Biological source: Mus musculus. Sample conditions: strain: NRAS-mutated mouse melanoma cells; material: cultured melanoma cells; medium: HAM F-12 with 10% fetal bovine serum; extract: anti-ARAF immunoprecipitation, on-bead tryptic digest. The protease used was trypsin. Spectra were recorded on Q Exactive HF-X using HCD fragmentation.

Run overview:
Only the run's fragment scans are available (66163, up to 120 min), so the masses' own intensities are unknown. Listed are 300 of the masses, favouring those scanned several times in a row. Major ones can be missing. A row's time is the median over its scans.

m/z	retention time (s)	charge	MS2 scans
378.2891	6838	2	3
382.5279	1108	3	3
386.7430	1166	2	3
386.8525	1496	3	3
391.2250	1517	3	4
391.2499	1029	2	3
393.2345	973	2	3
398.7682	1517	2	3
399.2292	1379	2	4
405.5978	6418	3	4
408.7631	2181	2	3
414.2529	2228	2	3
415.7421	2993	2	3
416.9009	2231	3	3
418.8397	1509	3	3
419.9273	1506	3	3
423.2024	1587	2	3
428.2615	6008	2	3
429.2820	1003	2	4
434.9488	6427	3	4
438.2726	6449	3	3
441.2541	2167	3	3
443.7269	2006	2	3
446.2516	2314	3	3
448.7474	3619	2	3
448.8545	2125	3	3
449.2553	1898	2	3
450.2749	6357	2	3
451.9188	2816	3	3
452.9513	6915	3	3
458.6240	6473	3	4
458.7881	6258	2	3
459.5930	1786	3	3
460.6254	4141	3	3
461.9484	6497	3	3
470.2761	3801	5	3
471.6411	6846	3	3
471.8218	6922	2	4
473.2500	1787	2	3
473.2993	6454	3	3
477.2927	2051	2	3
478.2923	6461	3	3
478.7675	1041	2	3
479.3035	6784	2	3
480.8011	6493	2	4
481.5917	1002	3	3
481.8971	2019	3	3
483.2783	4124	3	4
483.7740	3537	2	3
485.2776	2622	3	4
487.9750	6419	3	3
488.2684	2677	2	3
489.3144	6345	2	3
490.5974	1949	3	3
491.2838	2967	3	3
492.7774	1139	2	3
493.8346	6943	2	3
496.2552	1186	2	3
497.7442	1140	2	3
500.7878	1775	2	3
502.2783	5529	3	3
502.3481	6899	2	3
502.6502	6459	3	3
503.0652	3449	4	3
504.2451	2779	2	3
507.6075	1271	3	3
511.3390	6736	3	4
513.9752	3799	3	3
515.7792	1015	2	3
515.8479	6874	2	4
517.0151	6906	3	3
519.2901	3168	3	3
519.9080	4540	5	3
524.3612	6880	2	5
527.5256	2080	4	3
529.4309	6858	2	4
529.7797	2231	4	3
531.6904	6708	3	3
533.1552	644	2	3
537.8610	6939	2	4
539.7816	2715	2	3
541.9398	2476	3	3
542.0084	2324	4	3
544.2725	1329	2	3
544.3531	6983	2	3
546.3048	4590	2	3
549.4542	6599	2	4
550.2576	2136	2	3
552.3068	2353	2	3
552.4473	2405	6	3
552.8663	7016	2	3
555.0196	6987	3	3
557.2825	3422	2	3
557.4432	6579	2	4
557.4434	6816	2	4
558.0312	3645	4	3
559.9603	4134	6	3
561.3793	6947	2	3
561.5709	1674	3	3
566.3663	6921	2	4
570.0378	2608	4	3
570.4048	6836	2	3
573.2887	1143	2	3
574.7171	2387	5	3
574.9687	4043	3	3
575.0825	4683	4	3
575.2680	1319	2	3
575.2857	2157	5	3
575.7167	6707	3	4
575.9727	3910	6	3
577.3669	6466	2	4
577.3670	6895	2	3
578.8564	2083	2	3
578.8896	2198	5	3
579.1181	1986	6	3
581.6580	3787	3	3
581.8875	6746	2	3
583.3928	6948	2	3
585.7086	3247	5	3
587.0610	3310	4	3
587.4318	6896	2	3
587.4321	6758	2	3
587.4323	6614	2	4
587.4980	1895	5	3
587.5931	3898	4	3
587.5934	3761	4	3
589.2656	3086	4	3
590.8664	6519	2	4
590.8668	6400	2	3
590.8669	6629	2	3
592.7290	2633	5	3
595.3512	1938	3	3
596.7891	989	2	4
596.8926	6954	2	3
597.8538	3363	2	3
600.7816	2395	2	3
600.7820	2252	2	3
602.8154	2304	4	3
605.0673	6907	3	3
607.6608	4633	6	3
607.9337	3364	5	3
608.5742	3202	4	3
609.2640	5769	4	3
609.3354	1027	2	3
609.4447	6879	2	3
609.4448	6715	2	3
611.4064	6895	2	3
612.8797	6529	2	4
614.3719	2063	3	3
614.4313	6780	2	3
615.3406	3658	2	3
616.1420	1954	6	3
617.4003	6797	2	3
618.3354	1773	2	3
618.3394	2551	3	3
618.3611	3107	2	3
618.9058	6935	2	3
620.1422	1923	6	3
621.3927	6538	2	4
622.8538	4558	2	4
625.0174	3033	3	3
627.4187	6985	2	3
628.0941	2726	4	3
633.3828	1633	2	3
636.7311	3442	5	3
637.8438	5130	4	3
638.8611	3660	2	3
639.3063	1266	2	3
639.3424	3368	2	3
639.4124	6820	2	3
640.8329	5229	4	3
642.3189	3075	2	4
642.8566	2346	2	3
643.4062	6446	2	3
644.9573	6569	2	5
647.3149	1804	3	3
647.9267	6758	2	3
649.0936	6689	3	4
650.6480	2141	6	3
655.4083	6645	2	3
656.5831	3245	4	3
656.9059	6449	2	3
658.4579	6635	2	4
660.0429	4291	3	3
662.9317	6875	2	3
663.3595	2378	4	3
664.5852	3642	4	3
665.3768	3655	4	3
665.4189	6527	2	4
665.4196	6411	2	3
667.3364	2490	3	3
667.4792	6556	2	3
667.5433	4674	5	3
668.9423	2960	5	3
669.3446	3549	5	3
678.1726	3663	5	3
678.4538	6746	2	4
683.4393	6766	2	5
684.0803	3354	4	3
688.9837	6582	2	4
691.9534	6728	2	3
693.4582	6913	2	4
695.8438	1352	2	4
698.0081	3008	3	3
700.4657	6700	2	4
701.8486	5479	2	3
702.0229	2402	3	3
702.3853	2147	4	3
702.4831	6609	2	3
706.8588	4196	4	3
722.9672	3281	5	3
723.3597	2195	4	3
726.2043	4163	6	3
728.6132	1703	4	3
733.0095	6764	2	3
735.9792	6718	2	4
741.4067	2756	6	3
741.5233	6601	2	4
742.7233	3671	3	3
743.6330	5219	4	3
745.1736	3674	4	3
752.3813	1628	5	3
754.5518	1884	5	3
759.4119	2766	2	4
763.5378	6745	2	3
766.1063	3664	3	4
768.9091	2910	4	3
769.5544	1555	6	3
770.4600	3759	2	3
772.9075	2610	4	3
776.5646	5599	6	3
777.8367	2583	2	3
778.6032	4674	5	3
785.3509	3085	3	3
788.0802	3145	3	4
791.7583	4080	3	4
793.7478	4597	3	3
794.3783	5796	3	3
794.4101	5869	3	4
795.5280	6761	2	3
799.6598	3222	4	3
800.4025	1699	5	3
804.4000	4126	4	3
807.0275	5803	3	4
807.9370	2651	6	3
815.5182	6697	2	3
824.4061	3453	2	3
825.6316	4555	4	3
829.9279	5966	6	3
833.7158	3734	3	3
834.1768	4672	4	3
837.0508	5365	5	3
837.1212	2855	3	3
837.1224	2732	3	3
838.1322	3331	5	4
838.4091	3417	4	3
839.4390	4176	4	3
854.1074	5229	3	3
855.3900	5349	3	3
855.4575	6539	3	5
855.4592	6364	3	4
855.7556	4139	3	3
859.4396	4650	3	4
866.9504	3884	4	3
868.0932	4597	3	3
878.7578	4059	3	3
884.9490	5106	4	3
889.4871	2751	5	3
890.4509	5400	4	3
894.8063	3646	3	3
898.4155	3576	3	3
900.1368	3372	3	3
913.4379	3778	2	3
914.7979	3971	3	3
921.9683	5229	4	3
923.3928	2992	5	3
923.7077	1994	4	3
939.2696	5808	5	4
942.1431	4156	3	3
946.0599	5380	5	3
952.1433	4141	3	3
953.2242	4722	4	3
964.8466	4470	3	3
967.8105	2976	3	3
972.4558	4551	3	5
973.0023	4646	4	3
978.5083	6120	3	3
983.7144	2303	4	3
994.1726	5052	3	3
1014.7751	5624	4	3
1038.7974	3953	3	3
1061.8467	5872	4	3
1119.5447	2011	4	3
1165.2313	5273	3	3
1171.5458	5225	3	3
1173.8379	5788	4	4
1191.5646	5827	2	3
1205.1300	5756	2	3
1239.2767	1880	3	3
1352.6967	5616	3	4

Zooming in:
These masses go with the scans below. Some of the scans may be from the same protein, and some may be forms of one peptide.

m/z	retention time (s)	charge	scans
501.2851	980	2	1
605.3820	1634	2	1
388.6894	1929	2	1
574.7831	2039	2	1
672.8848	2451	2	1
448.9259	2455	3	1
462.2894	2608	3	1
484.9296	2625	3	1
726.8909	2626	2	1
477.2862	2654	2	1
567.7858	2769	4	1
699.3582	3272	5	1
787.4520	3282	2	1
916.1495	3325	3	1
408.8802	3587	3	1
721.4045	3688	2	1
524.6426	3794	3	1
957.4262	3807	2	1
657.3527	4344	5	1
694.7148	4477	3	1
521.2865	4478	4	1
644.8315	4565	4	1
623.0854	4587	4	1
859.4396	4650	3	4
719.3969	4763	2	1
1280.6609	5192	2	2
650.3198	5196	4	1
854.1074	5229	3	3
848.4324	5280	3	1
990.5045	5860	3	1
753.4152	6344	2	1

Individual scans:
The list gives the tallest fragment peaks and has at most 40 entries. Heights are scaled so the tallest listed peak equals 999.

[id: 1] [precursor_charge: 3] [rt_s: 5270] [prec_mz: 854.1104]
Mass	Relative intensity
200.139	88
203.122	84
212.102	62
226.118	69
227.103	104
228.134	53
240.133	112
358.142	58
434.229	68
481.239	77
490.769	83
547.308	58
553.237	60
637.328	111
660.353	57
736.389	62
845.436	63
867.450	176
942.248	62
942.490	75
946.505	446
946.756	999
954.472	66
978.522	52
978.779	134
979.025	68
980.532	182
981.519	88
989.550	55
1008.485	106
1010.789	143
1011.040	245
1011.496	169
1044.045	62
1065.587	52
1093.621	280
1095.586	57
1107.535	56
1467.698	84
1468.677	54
Fragment ions: 1093.621 b9, 980.532 b8, 867.450 b7, 1011.496 y10, 637.328 y6, 1467.698 y14, 490.769 b8²⁺, 481.239 y4, 434.229 b7²⁺, 954.472 y9, 736.389 y7, 547.308 b9²⁺, 358.142 internal PEM, 660.353 b11²⁺
What it could be:
1. THLRDMIILPEMVGSMVGVYNGK, probability 90%

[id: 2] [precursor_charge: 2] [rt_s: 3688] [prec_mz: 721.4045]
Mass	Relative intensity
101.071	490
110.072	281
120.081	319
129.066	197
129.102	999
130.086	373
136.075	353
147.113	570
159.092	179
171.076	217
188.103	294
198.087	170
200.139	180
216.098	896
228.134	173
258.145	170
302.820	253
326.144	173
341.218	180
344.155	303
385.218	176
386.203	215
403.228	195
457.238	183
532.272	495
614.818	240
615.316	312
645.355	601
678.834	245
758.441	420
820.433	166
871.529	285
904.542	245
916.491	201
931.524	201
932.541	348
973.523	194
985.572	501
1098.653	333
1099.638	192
Fragment ions: 129.102 y1-H2O, 216.098 b2, 645.355 y5, 147.113 y1, 985.572 y8, 532.272 y4, 101.071 imm(Q), 758.441 y6, 130.086 y1-NH3, 1098.653 y9, 344.155 b3, 188.103 a2, 871.529 y7, 386.203 y3-NH3, 403.228 y3, 457.238 b4, 341.218 internal LNL, 200.139 internal LN-CO, 385.218 y3-H2O, 326.144 b3-H2O, 228.134 internal LN, 258.145 y2-NH3, 198.087 b2-H2O
What it could be:
1. NTQLNLLLEQQK, probability 99%

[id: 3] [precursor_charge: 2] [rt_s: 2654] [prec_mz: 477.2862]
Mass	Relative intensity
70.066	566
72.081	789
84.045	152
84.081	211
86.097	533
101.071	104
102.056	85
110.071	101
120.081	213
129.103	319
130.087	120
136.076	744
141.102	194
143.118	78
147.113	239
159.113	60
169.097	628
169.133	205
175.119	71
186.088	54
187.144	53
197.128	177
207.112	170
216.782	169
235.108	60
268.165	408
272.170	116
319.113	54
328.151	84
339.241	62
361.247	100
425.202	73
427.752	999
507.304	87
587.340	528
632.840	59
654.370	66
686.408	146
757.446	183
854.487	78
Fragment ions: 427.752 y8²⁺, 72.081 imm(V), 169.097 internal PA, 70.066 imm(P), 86.097 imm(L/I), 587.340 y5, 268.165 b3, 129.103 y1-H2O, 147.113 y1, 84.081 imm(K-NH3), 169.133 a2, 141.102 internal PA-CO, 757.446 y7, 197.128 b2, 84.045 imm(E-H2O), 686.408 y6, 130.087 y1-NH3, 361.247 y3, 102.056 imm(E), 328.151 internal PET
What it could be:
1. VPAVPETLK, probability 99%

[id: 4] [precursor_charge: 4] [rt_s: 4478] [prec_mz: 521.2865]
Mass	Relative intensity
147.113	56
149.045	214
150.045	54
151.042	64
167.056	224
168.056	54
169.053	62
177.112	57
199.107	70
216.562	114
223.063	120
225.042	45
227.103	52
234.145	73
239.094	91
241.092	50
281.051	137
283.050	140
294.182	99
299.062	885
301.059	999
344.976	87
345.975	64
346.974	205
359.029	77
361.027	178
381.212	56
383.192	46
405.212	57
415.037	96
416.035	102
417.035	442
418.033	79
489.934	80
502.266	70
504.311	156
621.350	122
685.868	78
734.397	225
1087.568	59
Fragment ions: 734.397 y12²⁺, 621.350 y10²⁺, 489.934 y12³⁺, 685.868 y11²⁺, 234.145 y2, 502.266 b4, 405.212 b3, 381.212 y3, 147.113 y1
What it could be:
1. FKEPLPEYVRLVTEFSK, probability 90%

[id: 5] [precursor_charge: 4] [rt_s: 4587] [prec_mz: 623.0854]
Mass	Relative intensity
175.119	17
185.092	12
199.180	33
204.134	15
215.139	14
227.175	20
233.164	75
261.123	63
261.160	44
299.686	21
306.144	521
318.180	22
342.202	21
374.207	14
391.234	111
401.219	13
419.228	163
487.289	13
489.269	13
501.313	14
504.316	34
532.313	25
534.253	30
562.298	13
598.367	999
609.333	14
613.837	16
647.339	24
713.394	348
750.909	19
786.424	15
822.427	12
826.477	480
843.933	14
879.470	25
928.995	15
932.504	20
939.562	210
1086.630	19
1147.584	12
Fragment ions: 713.394 y13-H2O²⁺, 879.470 y17²⁺, 750.909 y14²⁺, 786.424 y15²⁺, 204.134 y2, 928.995 y18²⁺, 843.933 y16²⁺
What it could be:
1. APVEHVVADAGAFLRDAPLQDIGK, probability 90%

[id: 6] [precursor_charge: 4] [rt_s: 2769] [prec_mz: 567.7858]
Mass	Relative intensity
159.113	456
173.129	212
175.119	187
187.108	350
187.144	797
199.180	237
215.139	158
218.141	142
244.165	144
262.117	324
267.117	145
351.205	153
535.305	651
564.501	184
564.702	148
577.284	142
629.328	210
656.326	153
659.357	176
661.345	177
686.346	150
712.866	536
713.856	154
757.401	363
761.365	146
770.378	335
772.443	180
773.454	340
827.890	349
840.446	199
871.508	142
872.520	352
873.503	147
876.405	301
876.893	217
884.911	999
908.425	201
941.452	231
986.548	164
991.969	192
Fragment ions: 884.911 y15²⁺, 712.866 y12²⁺, 159.113 a2, 187.108 b2, 827.890 y14²⁺, 770.378 y13²⁺, 876.405 y15-NH3²⁺, 941.452 y16²⁺, 991.969 y17²⁺, 761.365 y13-H2O²⁺, 244.165 y2, 577.284 y9²⁺
What it could be:
1. VSVTINDDGTLHMHFSRNPK, probability 90%

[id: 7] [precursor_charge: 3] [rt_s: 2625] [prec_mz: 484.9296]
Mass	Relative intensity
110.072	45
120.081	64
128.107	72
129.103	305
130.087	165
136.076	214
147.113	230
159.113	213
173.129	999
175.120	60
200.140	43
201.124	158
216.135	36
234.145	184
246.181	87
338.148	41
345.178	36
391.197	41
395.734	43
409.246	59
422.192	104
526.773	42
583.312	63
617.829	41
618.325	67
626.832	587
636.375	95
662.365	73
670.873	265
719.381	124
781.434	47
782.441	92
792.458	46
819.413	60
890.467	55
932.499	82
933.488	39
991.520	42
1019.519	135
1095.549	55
Fragment ions: 173.129 a2, 626.832 y10²⁺, 129.103 y1-H2O, 147.113 y1, 136.076 imm(Y), 234.145 y2, 130.087 y1-NH3, 201.124 b2, 583.312 y9²⁺, 526.773 y8²⁺, 617.829 y10-H2O²⁺, 345.178 y3-H2O, 216.135 y2-H2O
What it could be:
1. SISLLRYQEESK, probability 90%
Another precursor seems to contribute: ITRYQGVNLYVK [z=3] - 246.181 y2, 409.246 y3, 636.375 y5, 662.365 b5, 719.381 b6, 792.458 y7, 932.499 b8

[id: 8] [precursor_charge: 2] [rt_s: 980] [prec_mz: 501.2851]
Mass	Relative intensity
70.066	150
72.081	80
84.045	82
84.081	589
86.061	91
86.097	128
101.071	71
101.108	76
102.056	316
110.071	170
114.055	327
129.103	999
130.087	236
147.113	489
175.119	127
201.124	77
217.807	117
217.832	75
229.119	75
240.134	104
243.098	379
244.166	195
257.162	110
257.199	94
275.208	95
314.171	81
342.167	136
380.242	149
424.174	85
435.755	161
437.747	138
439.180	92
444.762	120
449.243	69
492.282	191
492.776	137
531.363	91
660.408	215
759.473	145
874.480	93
Fragment ions: 129.103 y1-H2O, 84.081 imm(K-NH3), 147.113 y1, 243.098 b2, 114.055 b1, 102.056 imm(E), 130.087 y1-NH3, 660.408 y5, 492.282 parent-H2O²⁺, 435.755 y7-H2O²⁺, 380.242 y6²⁺, 759.473 y6, 492.776 parent-NH3²⁺, 342.167 b3, 444.762 y7²⁺, 257.162 internal QK, 275.208 y2, 257.199 y2-H2O, 531.363 y4, 86.061 a1, 84.045 imm(E-H2O), 314.171 a3, 72.081 imm(V), 201.124 internal EV-CO, 101.108 imm(K), 229.119 internal EV, 101.071 imm(Q)
What it could be:
1. (+42.01)-AEVEQKKK, probability 99%

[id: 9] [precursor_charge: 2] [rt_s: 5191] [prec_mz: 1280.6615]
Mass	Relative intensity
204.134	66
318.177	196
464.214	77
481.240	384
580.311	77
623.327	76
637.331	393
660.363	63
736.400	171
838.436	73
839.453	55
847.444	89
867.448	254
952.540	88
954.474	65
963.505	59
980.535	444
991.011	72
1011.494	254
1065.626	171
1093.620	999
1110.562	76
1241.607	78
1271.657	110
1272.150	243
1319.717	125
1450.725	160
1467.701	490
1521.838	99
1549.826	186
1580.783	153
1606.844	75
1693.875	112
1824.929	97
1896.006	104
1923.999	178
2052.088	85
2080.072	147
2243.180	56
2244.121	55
Same neutral mass as scan 1, at another charge. The peaks in common include scan 1's b9, b11²⁺, y4, y6, y7, y9, y10 and y14.
Fragment ions: 1093.620 b9, 1467.701 y14, 980.535 b8, 637.331 y6, 481.240 y4, 1011.494 y10, 867.448 b7, 1272.150 parent-NH3²⁺, 318.177 y3, 1549.826 b13, 1923.999 b17, 1065.626 a9, 736.400 y7, 1580.783 y15, 2080.072 b19, 1319.717 b11, 1693.875 b15, 1271.657 parent-H2O²⁺, 1521.838 a13, 1824.929 b16, 847.444 b15²⁺, 952.540 a8, 2052.088 a19, 1241.607 y12, 580.311 y5, 464.214 y4-NH3, 623.327 b5, 1110.562 y11, 1606.844 b14, 838.436 b15-H2O²⁺, 991.011 b18²⁺, 204.134 y2, 954.474 y9, 660.363 b11²⁺, 963.505 b8-NH3, 839.453 a7
What it could be:
1. THLRDMIILPEMVGSMVGVYNGK, probability 99%

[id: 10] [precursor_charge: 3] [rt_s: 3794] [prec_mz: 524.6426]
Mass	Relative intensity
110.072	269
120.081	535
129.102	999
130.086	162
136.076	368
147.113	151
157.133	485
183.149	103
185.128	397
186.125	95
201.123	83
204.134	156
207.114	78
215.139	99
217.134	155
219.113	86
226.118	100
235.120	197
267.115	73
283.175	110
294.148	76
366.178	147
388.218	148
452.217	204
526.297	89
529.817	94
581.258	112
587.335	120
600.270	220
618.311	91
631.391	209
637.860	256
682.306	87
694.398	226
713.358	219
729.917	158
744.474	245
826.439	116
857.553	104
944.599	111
Fragment ions: 129.102 y1-H2O, 157.133 a2, 185.128 b2, 637.860 y12²⁺, 744.474 y7, 694.398 y13²⁺, 631.391 y6, 130.086 y1-NH3, 729.917 y14²⁺, 204.134 y2, 147.113 y1, 587.335 y11²⁺, 944.599 y9, 857.553 y8, 186.125 y2-H2O, 529.817 y10²⁺
What it could be:
1. IALTDNSLIARSLGK, probability 99%

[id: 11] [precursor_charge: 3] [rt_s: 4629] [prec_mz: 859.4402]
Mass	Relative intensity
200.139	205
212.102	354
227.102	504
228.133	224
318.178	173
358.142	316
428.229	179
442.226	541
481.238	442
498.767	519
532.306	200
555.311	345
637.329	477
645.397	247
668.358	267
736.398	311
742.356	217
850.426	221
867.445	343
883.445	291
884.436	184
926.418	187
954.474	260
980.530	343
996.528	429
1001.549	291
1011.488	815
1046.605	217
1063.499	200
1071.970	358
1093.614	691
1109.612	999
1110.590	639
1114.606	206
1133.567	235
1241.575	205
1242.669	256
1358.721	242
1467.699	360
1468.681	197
Compared with scan 1, the neutral mass is about 15.99 Da heavier. Shared peaks include that scan's y4, y6, y7, y9, y10 and y14. Moved by the same mass, divided by the ion's charge: that scan's b7 to 883.445, b7²⁺ to 442.226, b8 to 996.528, b8²⁺ to 498.767, b9 to 1109.612.
Fragment ions: 1109.612 b9, 1011.488 y10, 442.226 b7²⁺, 498.767 b8²⁺, 227.102 internal PE, 637.329 y6, 481.238 y4, 996.528 b8, 1467.699 y14, 555.311 b9²⁺, 867.445 y8, 358.142 internal PEM, 736.398 y7, 883.445 b7, 668.358 b11²⁺, 954.474 y9, 318.178 y3
What it could be:
1. THLRDM(+15.99)IILPEMVGSMVGVYNGK, probability 99%

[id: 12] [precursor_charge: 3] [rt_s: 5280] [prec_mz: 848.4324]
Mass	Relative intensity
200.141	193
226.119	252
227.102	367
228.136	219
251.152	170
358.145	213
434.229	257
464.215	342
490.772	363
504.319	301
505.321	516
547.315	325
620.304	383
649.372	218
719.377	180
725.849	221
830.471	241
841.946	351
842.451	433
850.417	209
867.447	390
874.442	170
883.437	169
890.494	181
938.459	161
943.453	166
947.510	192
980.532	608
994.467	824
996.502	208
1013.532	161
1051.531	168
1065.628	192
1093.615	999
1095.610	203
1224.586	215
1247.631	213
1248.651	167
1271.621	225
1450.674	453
Fragment ions: 1093.615 b9, 994.467 y10, 980.532 b8, 1450.674 y14, 867.447 b7, 620.304 y6, 227.102 internal PE, 490.772 b8²⁺, 464.215 y4, 547.315 b9²⁺, 434.229 b7²⁺, 725.849 y14²⁺, 1224.586 y12, 358.145 internal PEM, 850.417 y8, 1065.628 a9, 719.377 y7, 251.152 internal HL
What it could be:
1. THLRDMIILPEMVGSMVGVYN(-17.03)GK, probability 40%
2. another sequence or form, probability 60%

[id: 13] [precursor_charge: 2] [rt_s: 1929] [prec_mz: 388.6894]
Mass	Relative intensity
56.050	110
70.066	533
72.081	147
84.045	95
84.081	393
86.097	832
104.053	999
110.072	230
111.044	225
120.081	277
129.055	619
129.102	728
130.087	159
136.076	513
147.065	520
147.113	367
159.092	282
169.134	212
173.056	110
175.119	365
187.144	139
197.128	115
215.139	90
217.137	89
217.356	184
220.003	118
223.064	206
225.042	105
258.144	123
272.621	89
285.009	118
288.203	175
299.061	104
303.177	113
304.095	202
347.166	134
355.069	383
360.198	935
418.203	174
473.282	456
Fragment ions: 104.053 imm(M), 360.198 y4, 86.097 imm(L/I), 473.282 y5, 175.119 y1, 304.095 b3, 303.177 y3, 173.056 b2
What it could be:
1. DGMLGAGR, probability 99%

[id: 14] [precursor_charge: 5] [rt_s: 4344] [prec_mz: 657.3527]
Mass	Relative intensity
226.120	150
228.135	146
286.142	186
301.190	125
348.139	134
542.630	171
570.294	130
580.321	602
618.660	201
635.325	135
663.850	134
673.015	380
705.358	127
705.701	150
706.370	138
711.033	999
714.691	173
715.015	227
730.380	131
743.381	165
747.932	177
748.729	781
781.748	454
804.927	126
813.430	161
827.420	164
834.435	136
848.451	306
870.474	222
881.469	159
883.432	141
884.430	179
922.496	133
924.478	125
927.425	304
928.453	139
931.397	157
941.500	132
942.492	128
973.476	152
Fragment ions: 711.033 y17³⁺, 748.729 y18³⁺, 580.321 y14³⁺, 781.748 y19³⁺, 673.015 y16³⁺, 848.451 y21³⁺, 618.660 y15³⁺, 286.142 b3, 542.630 y13³⁺, 827.420 b8, 813.430 y13²⁺, 881.469 y22³⁺, 228.135 internal VQ, 922.496 b9-H2O, 804.927 y13-NH3²⁺
What it could be:
1. GIDVQQVSLVINYDLPTNRENYIHRIGR, probability 90%

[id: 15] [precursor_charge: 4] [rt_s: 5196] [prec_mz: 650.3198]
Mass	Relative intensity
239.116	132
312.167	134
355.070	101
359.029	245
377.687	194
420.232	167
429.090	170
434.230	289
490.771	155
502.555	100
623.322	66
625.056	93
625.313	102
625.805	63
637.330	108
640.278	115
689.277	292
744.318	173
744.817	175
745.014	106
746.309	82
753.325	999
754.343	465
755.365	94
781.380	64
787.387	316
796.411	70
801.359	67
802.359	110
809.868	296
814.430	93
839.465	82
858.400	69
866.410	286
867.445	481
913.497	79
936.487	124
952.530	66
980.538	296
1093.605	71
Fragment ions: 753.325 y14²⁺, 867.445 b7, 787.387 y21³⁺, 809.868 y15²⁺, 980.538 b8, 434.230 b7²⁺, 866.410 b15²⁺, 377.687 b6²⁺, 744.817 y14-NH3²⁺, 744.318 y14-H2O²⁺, 490.771 b8²⁺, 312.167 b5²⁺, 239.116 b2, 637.330 y6, 625.313 y22⁴⁺ iso1, 625.056 y22⁴⁺, 1093.605 b9, 801.359 y15-NH3²⁺, 623.322 b5
What it could be:
1. THLRDMIILPEMVGSMVGVYNGK with a calcium ion in place of two protons (+37.947 Da) (unlocalised), probability 40%
2. another sequence or form, probability 60%

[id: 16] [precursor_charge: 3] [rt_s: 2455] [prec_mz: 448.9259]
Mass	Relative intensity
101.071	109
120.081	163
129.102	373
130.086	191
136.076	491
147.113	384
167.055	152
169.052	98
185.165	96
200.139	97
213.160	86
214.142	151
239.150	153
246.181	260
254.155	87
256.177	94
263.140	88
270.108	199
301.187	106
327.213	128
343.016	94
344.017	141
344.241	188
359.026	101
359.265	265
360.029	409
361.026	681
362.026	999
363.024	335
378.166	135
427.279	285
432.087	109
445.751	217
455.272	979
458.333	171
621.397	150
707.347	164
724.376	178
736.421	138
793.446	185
Fragment ions: 455.272 b4, 136.076 imm(Y), 147.113 y1, 129.102 y1-H2O, 427.279 a4, 359.265 y3, 246.181 y2, 445.751 y8²⁺, 270.108 internal PGD, 130.086 y1-NH3, 793.446 y7, 724.376 b7, 458.333 y4, 707.347 b7-NH3, 120.081 b2-NH3²⁺, 239.150 b2-NH3, 621.397 y5, 736.421 y6, 378.166 internal DYV, 327.213 b3, 101.071 imm(Q), 185.165 internal VL-CO, 256.177 b2, 263.140 internal YV, 213.160 internal VL
What it could be:
1. VRAQPGDYVLVK, probability 99%

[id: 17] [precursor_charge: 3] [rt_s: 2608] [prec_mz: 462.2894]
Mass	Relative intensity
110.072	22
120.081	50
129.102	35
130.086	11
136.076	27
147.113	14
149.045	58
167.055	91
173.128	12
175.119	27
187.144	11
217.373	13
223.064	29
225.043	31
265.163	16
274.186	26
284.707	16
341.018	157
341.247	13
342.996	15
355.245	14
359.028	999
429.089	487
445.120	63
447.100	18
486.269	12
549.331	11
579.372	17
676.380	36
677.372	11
Fragment ions: 676.380 y5, 175.119 y1, 136.076 imm(Y), 579.372 b5-NH3, 355.245 b6²⁺, 549.331 b9²⁺
What it could be:
1. RRLAVLPYQLR, probability 90%

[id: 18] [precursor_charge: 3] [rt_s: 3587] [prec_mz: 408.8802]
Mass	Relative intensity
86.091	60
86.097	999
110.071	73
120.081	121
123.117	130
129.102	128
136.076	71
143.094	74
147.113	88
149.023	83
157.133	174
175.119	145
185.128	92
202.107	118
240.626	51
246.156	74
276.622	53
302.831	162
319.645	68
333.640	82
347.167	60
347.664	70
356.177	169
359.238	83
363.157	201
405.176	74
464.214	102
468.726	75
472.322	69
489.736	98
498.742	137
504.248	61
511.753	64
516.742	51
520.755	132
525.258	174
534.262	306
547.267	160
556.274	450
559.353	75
Against scan 10, the neutral mass is about 347.29 Da lighter. Shared peaks include that scan's b2. Shifted by that mass, divided by the ion's charge: scan 10's y12²⁺ to 464.214 (y8²⁺ here), y13²⁺ to 520.755 (y9²⁺ here), y14²⁺ to 556.274 (y10²⁺ here).
Fragment ions: 86.097 imm(L/I), 556.274 y10²⁺, 157.133 a2, 547.267 y10-H2O²⁺, 175.119 y1, 520.755 y9²⁺, 464.214 y8²⁺, 185.128 b2, 359.238 y3, 559.353 y5, 246.156 y2, 405.176 y7-NH3²⁺, 472.322 y4, 511.753 y9-H2O²⁺
What it could be:
1. IALTDNSLIAR with a calcium ion in place of two protons (+37.947 Da) (unlocalised), probability 90%

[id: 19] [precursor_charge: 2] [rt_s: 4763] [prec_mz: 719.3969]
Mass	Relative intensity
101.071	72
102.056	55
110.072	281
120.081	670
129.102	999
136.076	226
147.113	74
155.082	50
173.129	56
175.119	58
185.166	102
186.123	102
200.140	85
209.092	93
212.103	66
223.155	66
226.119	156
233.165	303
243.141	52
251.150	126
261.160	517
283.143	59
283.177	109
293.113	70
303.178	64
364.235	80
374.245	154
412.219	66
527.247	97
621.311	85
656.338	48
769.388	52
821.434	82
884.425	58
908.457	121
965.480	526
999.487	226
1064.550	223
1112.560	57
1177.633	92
Fragment ions: 120.081 imm(F), 965.480 y10, 261.160 b2, 233.165 a2, 1064.550 y11, 374.245 b3, 908.457 y9, 1177.633 y12, 621.311 y6, 821.434 y8, 303.178 y3, 175.119 y1
What it could be:
1. LFLVGSSLNGFGAR, probability 99%

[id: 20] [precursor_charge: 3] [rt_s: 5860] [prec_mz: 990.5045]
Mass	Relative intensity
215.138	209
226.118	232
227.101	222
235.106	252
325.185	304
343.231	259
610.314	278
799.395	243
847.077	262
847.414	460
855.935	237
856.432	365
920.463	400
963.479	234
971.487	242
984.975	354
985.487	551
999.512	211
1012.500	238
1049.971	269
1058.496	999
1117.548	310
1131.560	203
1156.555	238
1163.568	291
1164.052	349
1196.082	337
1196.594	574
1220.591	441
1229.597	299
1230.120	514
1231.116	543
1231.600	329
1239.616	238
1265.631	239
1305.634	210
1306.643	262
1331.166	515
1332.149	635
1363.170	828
Fragment ions: 1058.496 b17²⁺, 1363.170 b23²⁺, 847.414 b14-NH3²⁺, 1220.591 b20²⁺, 920.463 b15²⁺, 856.432 b14²⁺ iso1, 984.975 b16²⁺, 325.185 internal PLN, 1163.568 b19²⁺, 610.314 internal PLNVAD, 1049.971 b17-NH3²⁺, 799.395 b13²⁺, 855.935 b14²⁺, 1305.634 b22²⁺
What it could be:
1. RTLRDIETFYNTSIEEM(+15.99)PLNVADLI, probability 90%

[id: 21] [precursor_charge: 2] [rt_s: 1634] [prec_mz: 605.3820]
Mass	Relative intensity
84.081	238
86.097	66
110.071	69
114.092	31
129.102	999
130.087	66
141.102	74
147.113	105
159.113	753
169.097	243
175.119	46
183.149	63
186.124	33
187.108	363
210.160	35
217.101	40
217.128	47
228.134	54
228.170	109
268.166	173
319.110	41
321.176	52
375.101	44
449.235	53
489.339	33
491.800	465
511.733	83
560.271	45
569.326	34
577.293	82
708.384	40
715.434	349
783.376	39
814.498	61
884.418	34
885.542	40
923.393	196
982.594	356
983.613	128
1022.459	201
Fragment ions: 129.102 y1-H2O, 491.800 y9²⁺, 982.594 y9, 715.434 y6, 84.081 imm(K-NH3), 268.166 internal VPA, 228.170 b2, 147.113 y1, 86.097 imm(L/I), 130.087 y1-NH3, 814.498 y7, 885.542 y8, 210.160 b2-H2O, 569.326 internal PETLK, 489.339 y4
What it could be:
1. KVPAVPETLKK, probability 99%

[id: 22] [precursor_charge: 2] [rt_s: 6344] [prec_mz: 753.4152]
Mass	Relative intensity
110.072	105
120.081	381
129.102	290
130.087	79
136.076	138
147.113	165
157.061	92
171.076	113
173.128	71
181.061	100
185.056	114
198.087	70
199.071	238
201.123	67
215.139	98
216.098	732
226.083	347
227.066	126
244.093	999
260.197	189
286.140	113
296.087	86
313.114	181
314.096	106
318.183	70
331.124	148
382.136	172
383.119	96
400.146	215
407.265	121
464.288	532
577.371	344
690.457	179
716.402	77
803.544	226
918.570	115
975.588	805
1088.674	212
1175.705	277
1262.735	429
Fragment ions: 244.093 b2, 975.588 y9, 216.098 a2, 464.288 y4, 1262.735 y12, 120.081 imm(F), 226.083 b2-H2O, 577.371 y5, 129.102 y1-H2O, 1175.705 y11, 803.544 y7, 400.146 b4-H2O, 1088.674 y10, 260.197 y2, 313.114 b3-H2O, 690.457 y6, 147.113 y1, 331.124 b3, 227.066 b2-NH3, 407.265 y3, 918.570 y8, 286.140 internal LGD, 314.096 b3-NH3, 130.087 y1-NH3, 173.128 internal SL-CO, 318.183 internal LGF, 201.123 internal SL
What it could be:
1. NESSLGDLLLGFLK, probability 99%

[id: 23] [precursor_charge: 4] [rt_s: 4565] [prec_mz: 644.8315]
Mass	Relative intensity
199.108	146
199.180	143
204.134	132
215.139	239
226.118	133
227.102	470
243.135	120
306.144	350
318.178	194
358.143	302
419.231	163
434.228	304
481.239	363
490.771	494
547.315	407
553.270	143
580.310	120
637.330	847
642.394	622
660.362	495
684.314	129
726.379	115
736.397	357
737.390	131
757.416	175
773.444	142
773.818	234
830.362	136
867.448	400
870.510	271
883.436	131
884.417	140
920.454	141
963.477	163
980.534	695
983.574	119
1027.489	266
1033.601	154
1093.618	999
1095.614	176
The same neutral mass as scan 11, in a different charge state. A modification may sit on another residue here, which would move the fragments between the two sites. Shared peaks include that scan's y3, y4, y6 and y7.
Fragment ions: 1093.618 b9, 637.330 y6, 980.534 b8, 660.362 b11²⁺, 490.771 b8²⁺, 227.102 internal PE, 547.315 b9²⁺, 867.448 b7, 481.239 y4, 736.397 y7, 434.228 b7²⁺, 358.143 internal PEM, 1027.489 y10, 318.178 y3, 419.231 internal VGVY, 199.108 internal PE-CO, 204.134 y2, 883.436 y8, 580.310 y5
What it could be:
1. THLRDMIILPEMVGSM(+15.99)VGVYNGK, probability 99%

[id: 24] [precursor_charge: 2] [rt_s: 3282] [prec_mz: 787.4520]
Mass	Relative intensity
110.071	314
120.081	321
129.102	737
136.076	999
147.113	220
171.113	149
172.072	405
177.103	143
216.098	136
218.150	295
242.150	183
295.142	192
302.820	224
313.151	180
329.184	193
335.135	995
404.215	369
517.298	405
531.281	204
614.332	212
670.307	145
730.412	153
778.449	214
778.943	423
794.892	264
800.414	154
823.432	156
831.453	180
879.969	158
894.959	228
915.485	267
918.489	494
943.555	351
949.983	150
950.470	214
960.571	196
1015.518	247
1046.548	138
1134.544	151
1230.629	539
Fragment ions: 778.943 parent-NH3²⁺, 943.555 y8-NH3, 120.081 imm(F), 778.449 parent-H2O²⁺, 614.332 b6, 960.571 y8
What it could be:
1. APGFLQPPPLRQPR, probability 60%
2. another sequence or form, probability 40%

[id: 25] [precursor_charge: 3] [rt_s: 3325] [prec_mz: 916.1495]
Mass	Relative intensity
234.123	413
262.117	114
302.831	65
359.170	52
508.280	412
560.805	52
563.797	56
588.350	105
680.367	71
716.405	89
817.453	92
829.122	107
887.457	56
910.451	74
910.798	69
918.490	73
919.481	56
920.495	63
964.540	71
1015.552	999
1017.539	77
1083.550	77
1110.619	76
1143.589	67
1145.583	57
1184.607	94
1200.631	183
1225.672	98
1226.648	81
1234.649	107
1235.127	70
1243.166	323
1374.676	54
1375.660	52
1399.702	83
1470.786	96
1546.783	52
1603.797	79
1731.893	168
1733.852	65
Fragment ions: 1015.552 y9, 234.123 a2, 508.280 y9²⁺, 1243.166 y23²⁺, 1200.631 y11, 1731.893 b16, 262.117 b2, 1234.649 y23-NH3²⁺, 588.350 y5, 1225.672 b11, 817.453 y7, 716.405 y6, 1603.797 b15, 918.490 y8, 1143.589 y10, 563.797 y10-NH3²⁺, 359.170 b3, 1546.783 b14
What it could be:
1. NFPVGQRVLVDSSFGQPTTQGEVRK, probability 90%

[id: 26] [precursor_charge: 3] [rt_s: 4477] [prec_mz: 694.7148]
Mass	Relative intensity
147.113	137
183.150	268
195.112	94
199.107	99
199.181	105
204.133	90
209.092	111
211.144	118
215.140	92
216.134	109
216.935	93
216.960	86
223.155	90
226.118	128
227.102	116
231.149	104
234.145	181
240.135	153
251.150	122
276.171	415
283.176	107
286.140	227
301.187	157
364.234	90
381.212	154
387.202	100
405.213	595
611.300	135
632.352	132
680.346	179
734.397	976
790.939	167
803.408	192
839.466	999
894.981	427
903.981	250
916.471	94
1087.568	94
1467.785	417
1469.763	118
Same neutral mass as scan 4, at another charge and at about the same time. The peaks in common include that scan's b3, y1, y2, y3 and y12²⁺.
Fragment ions: 839.466 y14²⁺, 734.397 y12²⁺, 405.213 b3, 894.981 y15-H2O²⁺, 1467.785 y12, 276.171 b2, 183.150 internal PL-CO, 903.981 y15²⁺, 234.145 y2, 790.939 y13²⁺, 381.212 y3, 147.113 y1, 611.300 y5, 211.144 internal PL, 227.102 internal EP, 209.092 internal EP-H2O, 216.134 y2-H2O, 387.202 b3-H2O, 199.107 internal EP-CO
What it could be:
1. FKEPLPEYVRLVTEFSK, probability 99%

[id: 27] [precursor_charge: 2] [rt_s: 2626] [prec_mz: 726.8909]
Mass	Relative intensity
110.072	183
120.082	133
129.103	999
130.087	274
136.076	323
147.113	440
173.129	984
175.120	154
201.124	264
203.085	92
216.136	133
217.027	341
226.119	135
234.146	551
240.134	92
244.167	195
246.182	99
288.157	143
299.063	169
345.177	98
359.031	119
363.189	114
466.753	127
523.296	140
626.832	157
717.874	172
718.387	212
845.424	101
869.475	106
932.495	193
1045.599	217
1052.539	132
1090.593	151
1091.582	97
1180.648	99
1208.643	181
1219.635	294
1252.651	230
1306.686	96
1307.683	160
Same neutral mass as scan 7, at another charge and at about the same time. Recurring here: that scan's b2, y1, y2 and y10²⁺.
Fragment ions: 129.103 y1-H2O, 173.129 a2, 234.146 y2, 147.113 y1, 136.076 imm(Y), 1219.635 b10, 130.087 y1-NH3, 201.124 b2, 1252.651 y10, 626.832 y10²⁺, 1090.593 b9, 288.157 b3, 216.136 y2-H2O, 1052.539 y8, 363.189 y3, 345.177 y3-H2O
What it could be:
1. SISLLRYQEESK, probability 99%

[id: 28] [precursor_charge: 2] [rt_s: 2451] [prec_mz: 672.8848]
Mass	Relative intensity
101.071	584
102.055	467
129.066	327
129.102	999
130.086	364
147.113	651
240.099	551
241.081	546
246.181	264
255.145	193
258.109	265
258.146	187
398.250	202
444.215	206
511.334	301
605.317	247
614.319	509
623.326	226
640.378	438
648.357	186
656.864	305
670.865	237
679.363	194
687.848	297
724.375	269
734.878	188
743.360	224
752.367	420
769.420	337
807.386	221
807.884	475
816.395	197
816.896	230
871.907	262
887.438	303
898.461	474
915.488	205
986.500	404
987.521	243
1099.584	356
The same neutral mass as scan 16, in a different charge state and at about the same time. Recurring here: scan 16's b7, y1 and y2.
Fragment ions: 129.102 y1-H2O, 147.113 y1, 101.071 imm(Q), 986.500 b9, 130.086 y1-NH3, 1099.584 b10, 887.438 b8, 724.375 b7, 246.181 y2, 444.215 b8²⁺
What it could be:
1. VRAQPGDYVLVK, probability 90%

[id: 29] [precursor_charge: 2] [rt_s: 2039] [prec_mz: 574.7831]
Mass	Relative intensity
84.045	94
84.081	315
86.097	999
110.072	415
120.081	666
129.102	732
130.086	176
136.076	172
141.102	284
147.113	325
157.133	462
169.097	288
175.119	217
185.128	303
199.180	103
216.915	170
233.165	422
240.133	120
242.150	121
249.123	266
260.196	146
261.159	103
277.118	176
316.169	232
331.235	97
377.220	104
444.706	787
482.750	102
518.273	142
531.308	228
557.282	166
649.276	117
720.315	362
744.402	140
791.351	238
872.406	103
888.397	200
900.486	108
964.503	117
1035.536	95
Fragment ions: 86.097 imm(L/I), 444.706 y9²⁺, 129.102 y1-H2O, 120.081 imm(F), 233.165 a2, 720.315 y7, 147.113 y1, 84.081 imm(K-NH3), 169.097 internal PA, 141.102 internal PA-CO, 791.351 y8, 888.397 y9, 130.086 y1-NH3, 240.133 internal PAA, 649.276 y6, 261.159 b2, 84.045 imm(E-H2O)
What it could be:
1. FLPAAGDENSK, probability 99%

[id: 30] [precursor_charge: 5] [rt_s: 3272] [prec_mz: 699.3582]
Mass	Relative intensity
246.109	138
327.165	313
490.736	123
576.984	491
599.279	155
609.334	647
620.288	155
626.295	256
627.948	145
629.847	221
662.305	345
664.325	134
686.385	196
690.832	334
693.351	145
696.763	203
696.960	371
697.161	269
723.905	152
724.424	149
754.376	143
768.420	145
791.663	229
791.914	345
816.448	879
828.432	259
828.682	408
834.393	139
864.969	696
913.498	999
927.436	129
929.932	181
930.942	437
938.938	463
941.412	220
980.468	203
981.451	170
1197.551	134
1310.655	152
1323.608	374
Fragment ions: 913.498 y16²⁺, 816.448 y14²⁺, 864.969 y15²⁺, 609.334 y16³⁺, 576.984 y15³⁺, 327.165 b4-H2O, 629.847 y11²⁺, 686.385 y12²⁺, 834.393 b16²⁺, 246.109 b3
What it could be:
1. SASVPQEKPSSPEVEDPPPYLSGDELLGRQRK, probability 60%
2. another sequence or form, probability 40%

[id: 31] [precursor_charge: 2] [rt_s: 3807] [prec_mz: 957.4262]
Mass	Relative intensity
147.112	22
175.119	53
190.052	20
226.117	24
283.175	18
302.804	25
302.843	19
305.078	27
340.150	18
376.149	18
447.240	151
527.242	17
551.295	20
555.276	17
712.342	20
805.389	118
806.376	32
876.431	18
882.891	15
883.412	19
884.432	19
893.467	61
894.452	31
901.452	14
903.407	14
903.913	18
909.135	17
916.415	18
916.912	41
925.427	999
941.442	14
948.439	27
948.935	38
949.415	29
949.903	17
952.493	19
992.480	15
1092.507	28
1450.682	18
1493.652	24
Fragment ions: 925.427 parent-CH4SO²⁺, 447.240 y4-NH3, 805.389 y14²⁺, 893.467 y7, 175.119 y1, 948.935 parent-H2O²⁺ iso1, 1092.507 y9-NH3, 305.078 b2, 948.439 parent-H2O²⁺, 1493.652 y13-NH3, 712.342 y12²⁺, 190.052 b1, 551.295 y5, 340.150 b3-CH4SO, 376.149 a3, 876.431 y7-NH3, 555.276 y9²⁺
What it could be:
1. (+42.01)-M(+15.99)DVSGQETDWRSAAFR, probability 90%

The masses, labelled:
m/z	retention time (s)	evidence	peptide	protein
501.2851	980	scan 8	(+42.01)-AEVEQKKK	Rps15
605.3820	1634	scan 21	KVPAVPETLKK	Rpl7
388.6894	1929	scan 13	DGMLGAGR	Nob1
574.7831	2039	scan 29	FLPAAGDENSK	Nop2
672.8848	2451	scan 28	VRAQPGDYVLVK	Cdk5rap1
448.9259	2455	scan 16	VRAQPGDYVLVK	Cdk5rap1
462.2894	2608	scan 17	RRLAVLPYQLR	Nob1
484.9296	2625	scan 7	SISLLRYQEESK	Cpsf1
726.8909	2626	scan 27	SISLLRYQEESK	Cpsf1
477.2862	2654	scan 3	VPAVPETLK	Rpl7
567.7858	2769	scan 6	VSVTINDDGTLHMHFSRNPK	Nob1
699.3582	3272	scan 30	SASVPQEKPSSPEVEDPPPYLSGDELLGRQRK (uncertain)	Cdk5rap1, if the peptide is right
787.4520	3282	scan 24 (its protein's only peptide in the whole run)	APGFLQPPPLRQPR (uncertain)	Paip1, if the peptide is right (rests on one peptide)
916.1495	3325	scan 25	NFPVGQRVLVDSSFGQPTTQGEVRK	Cpsf1
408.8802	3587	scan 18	IALTDNSLIAR + a calcium ion in place of two protons (+37.947 Da) (site open)	Rpl7
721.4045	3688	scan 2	NTQLNLLLEQQK	Akap9
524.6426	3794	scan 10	IALTDNSLIARSLGK	Rpl7
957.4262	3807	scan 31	(+42.01)-M(+15.99)DVSGQETDWRSAAFR	Med15
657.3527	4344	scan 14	GIDVQQVSLVINYDLPTNRENYIHRIGR	Eif4a1 (or a close relative)
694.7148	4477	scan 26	FKEPLPEYVRLVTEFSK	Nob1
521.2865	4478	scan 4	FKEPLPEYVRLVTEFSK	Nob1
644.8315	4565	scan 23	THLRDMIILPEMVGSM(+15.99)VGVYNGK	Rps15
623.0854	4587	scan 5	APVEHVVADAGAFLRDAPLQDIGK	Nob1
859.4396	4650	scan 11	THLRDM(+15.99)IILPEMVGSMVGVYNGK	Rps15
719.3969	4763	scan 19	LFLVGSSLNGFGAR	Tent2
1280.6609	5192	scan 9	THLRDMIILPEMVGSMVGVYNGK	Rps15
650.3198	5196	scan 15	THLRDMIILPEMVGSMVGVYNGK and a calcium ion in place of two protons (+37.947 Da), position not fixed by the fragments (only a guess)	Rps15, if the peptide is right
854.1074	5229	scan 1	THLRDMIILPEMVGSMVGVYNGK	Rps15
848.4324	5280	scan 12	THLRDMIILPEMVGSMVGVYN(-17.03)GK (only a guess)	Rps15, if the peptide is right
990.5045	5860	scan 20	RTLRDIETFYNTSIEEM(+15.99)PLNVADLI	Eif4a1
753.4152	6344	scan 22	NESSLGDLLLGFLK	Tent2

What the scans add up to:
- Scans 1, 8, 9, 11 and 23: 2 peptides of Small ribosomal subunit protein uS19 (Rps15, P62843). These scans cover residues 2-9 and 78-100 of its 145 residues. Scans 12 and 15 may belong here too.
- Scans 3, 10, 18 and 21: 4 peptides of Large ribosomal subunit protein uL30 (Rpl7, P14148). These scans cover residues 32-42 and 189-203 of its 270 residues.
- Scans 4, 5, 6, 13, 17 and 26: 5 peptides of RNA-binding protein NOB1 (Nob1, Q8BW10). These scans cover residues 2-25, 44-71, 287-306 and 380-387 of its 403 residues.
- Scans 7, 25 and 27: 2 peptides of Cleavage and polyadenylation specificity factor subunit 1 (Cpsf1, Q9EPU4). These scans cover residues 808-832 and 1228-1239 of its 1441 residues.
- Scans 14 and 20: 2 peptides of Eukaryotic initiation factor 4A-I (Eif4a1, P60843). These scans cover residues 335-362 and 382-406 of its 406 residues. 1 of the peptides could also come from a close relative.
- Scans 19 and 22: 2 peptides of Poly(A) RNA polymerase GLD2 (Tent2, Q91YI6). These scans cover residues 197-210 and 383-396 of its 484 residues.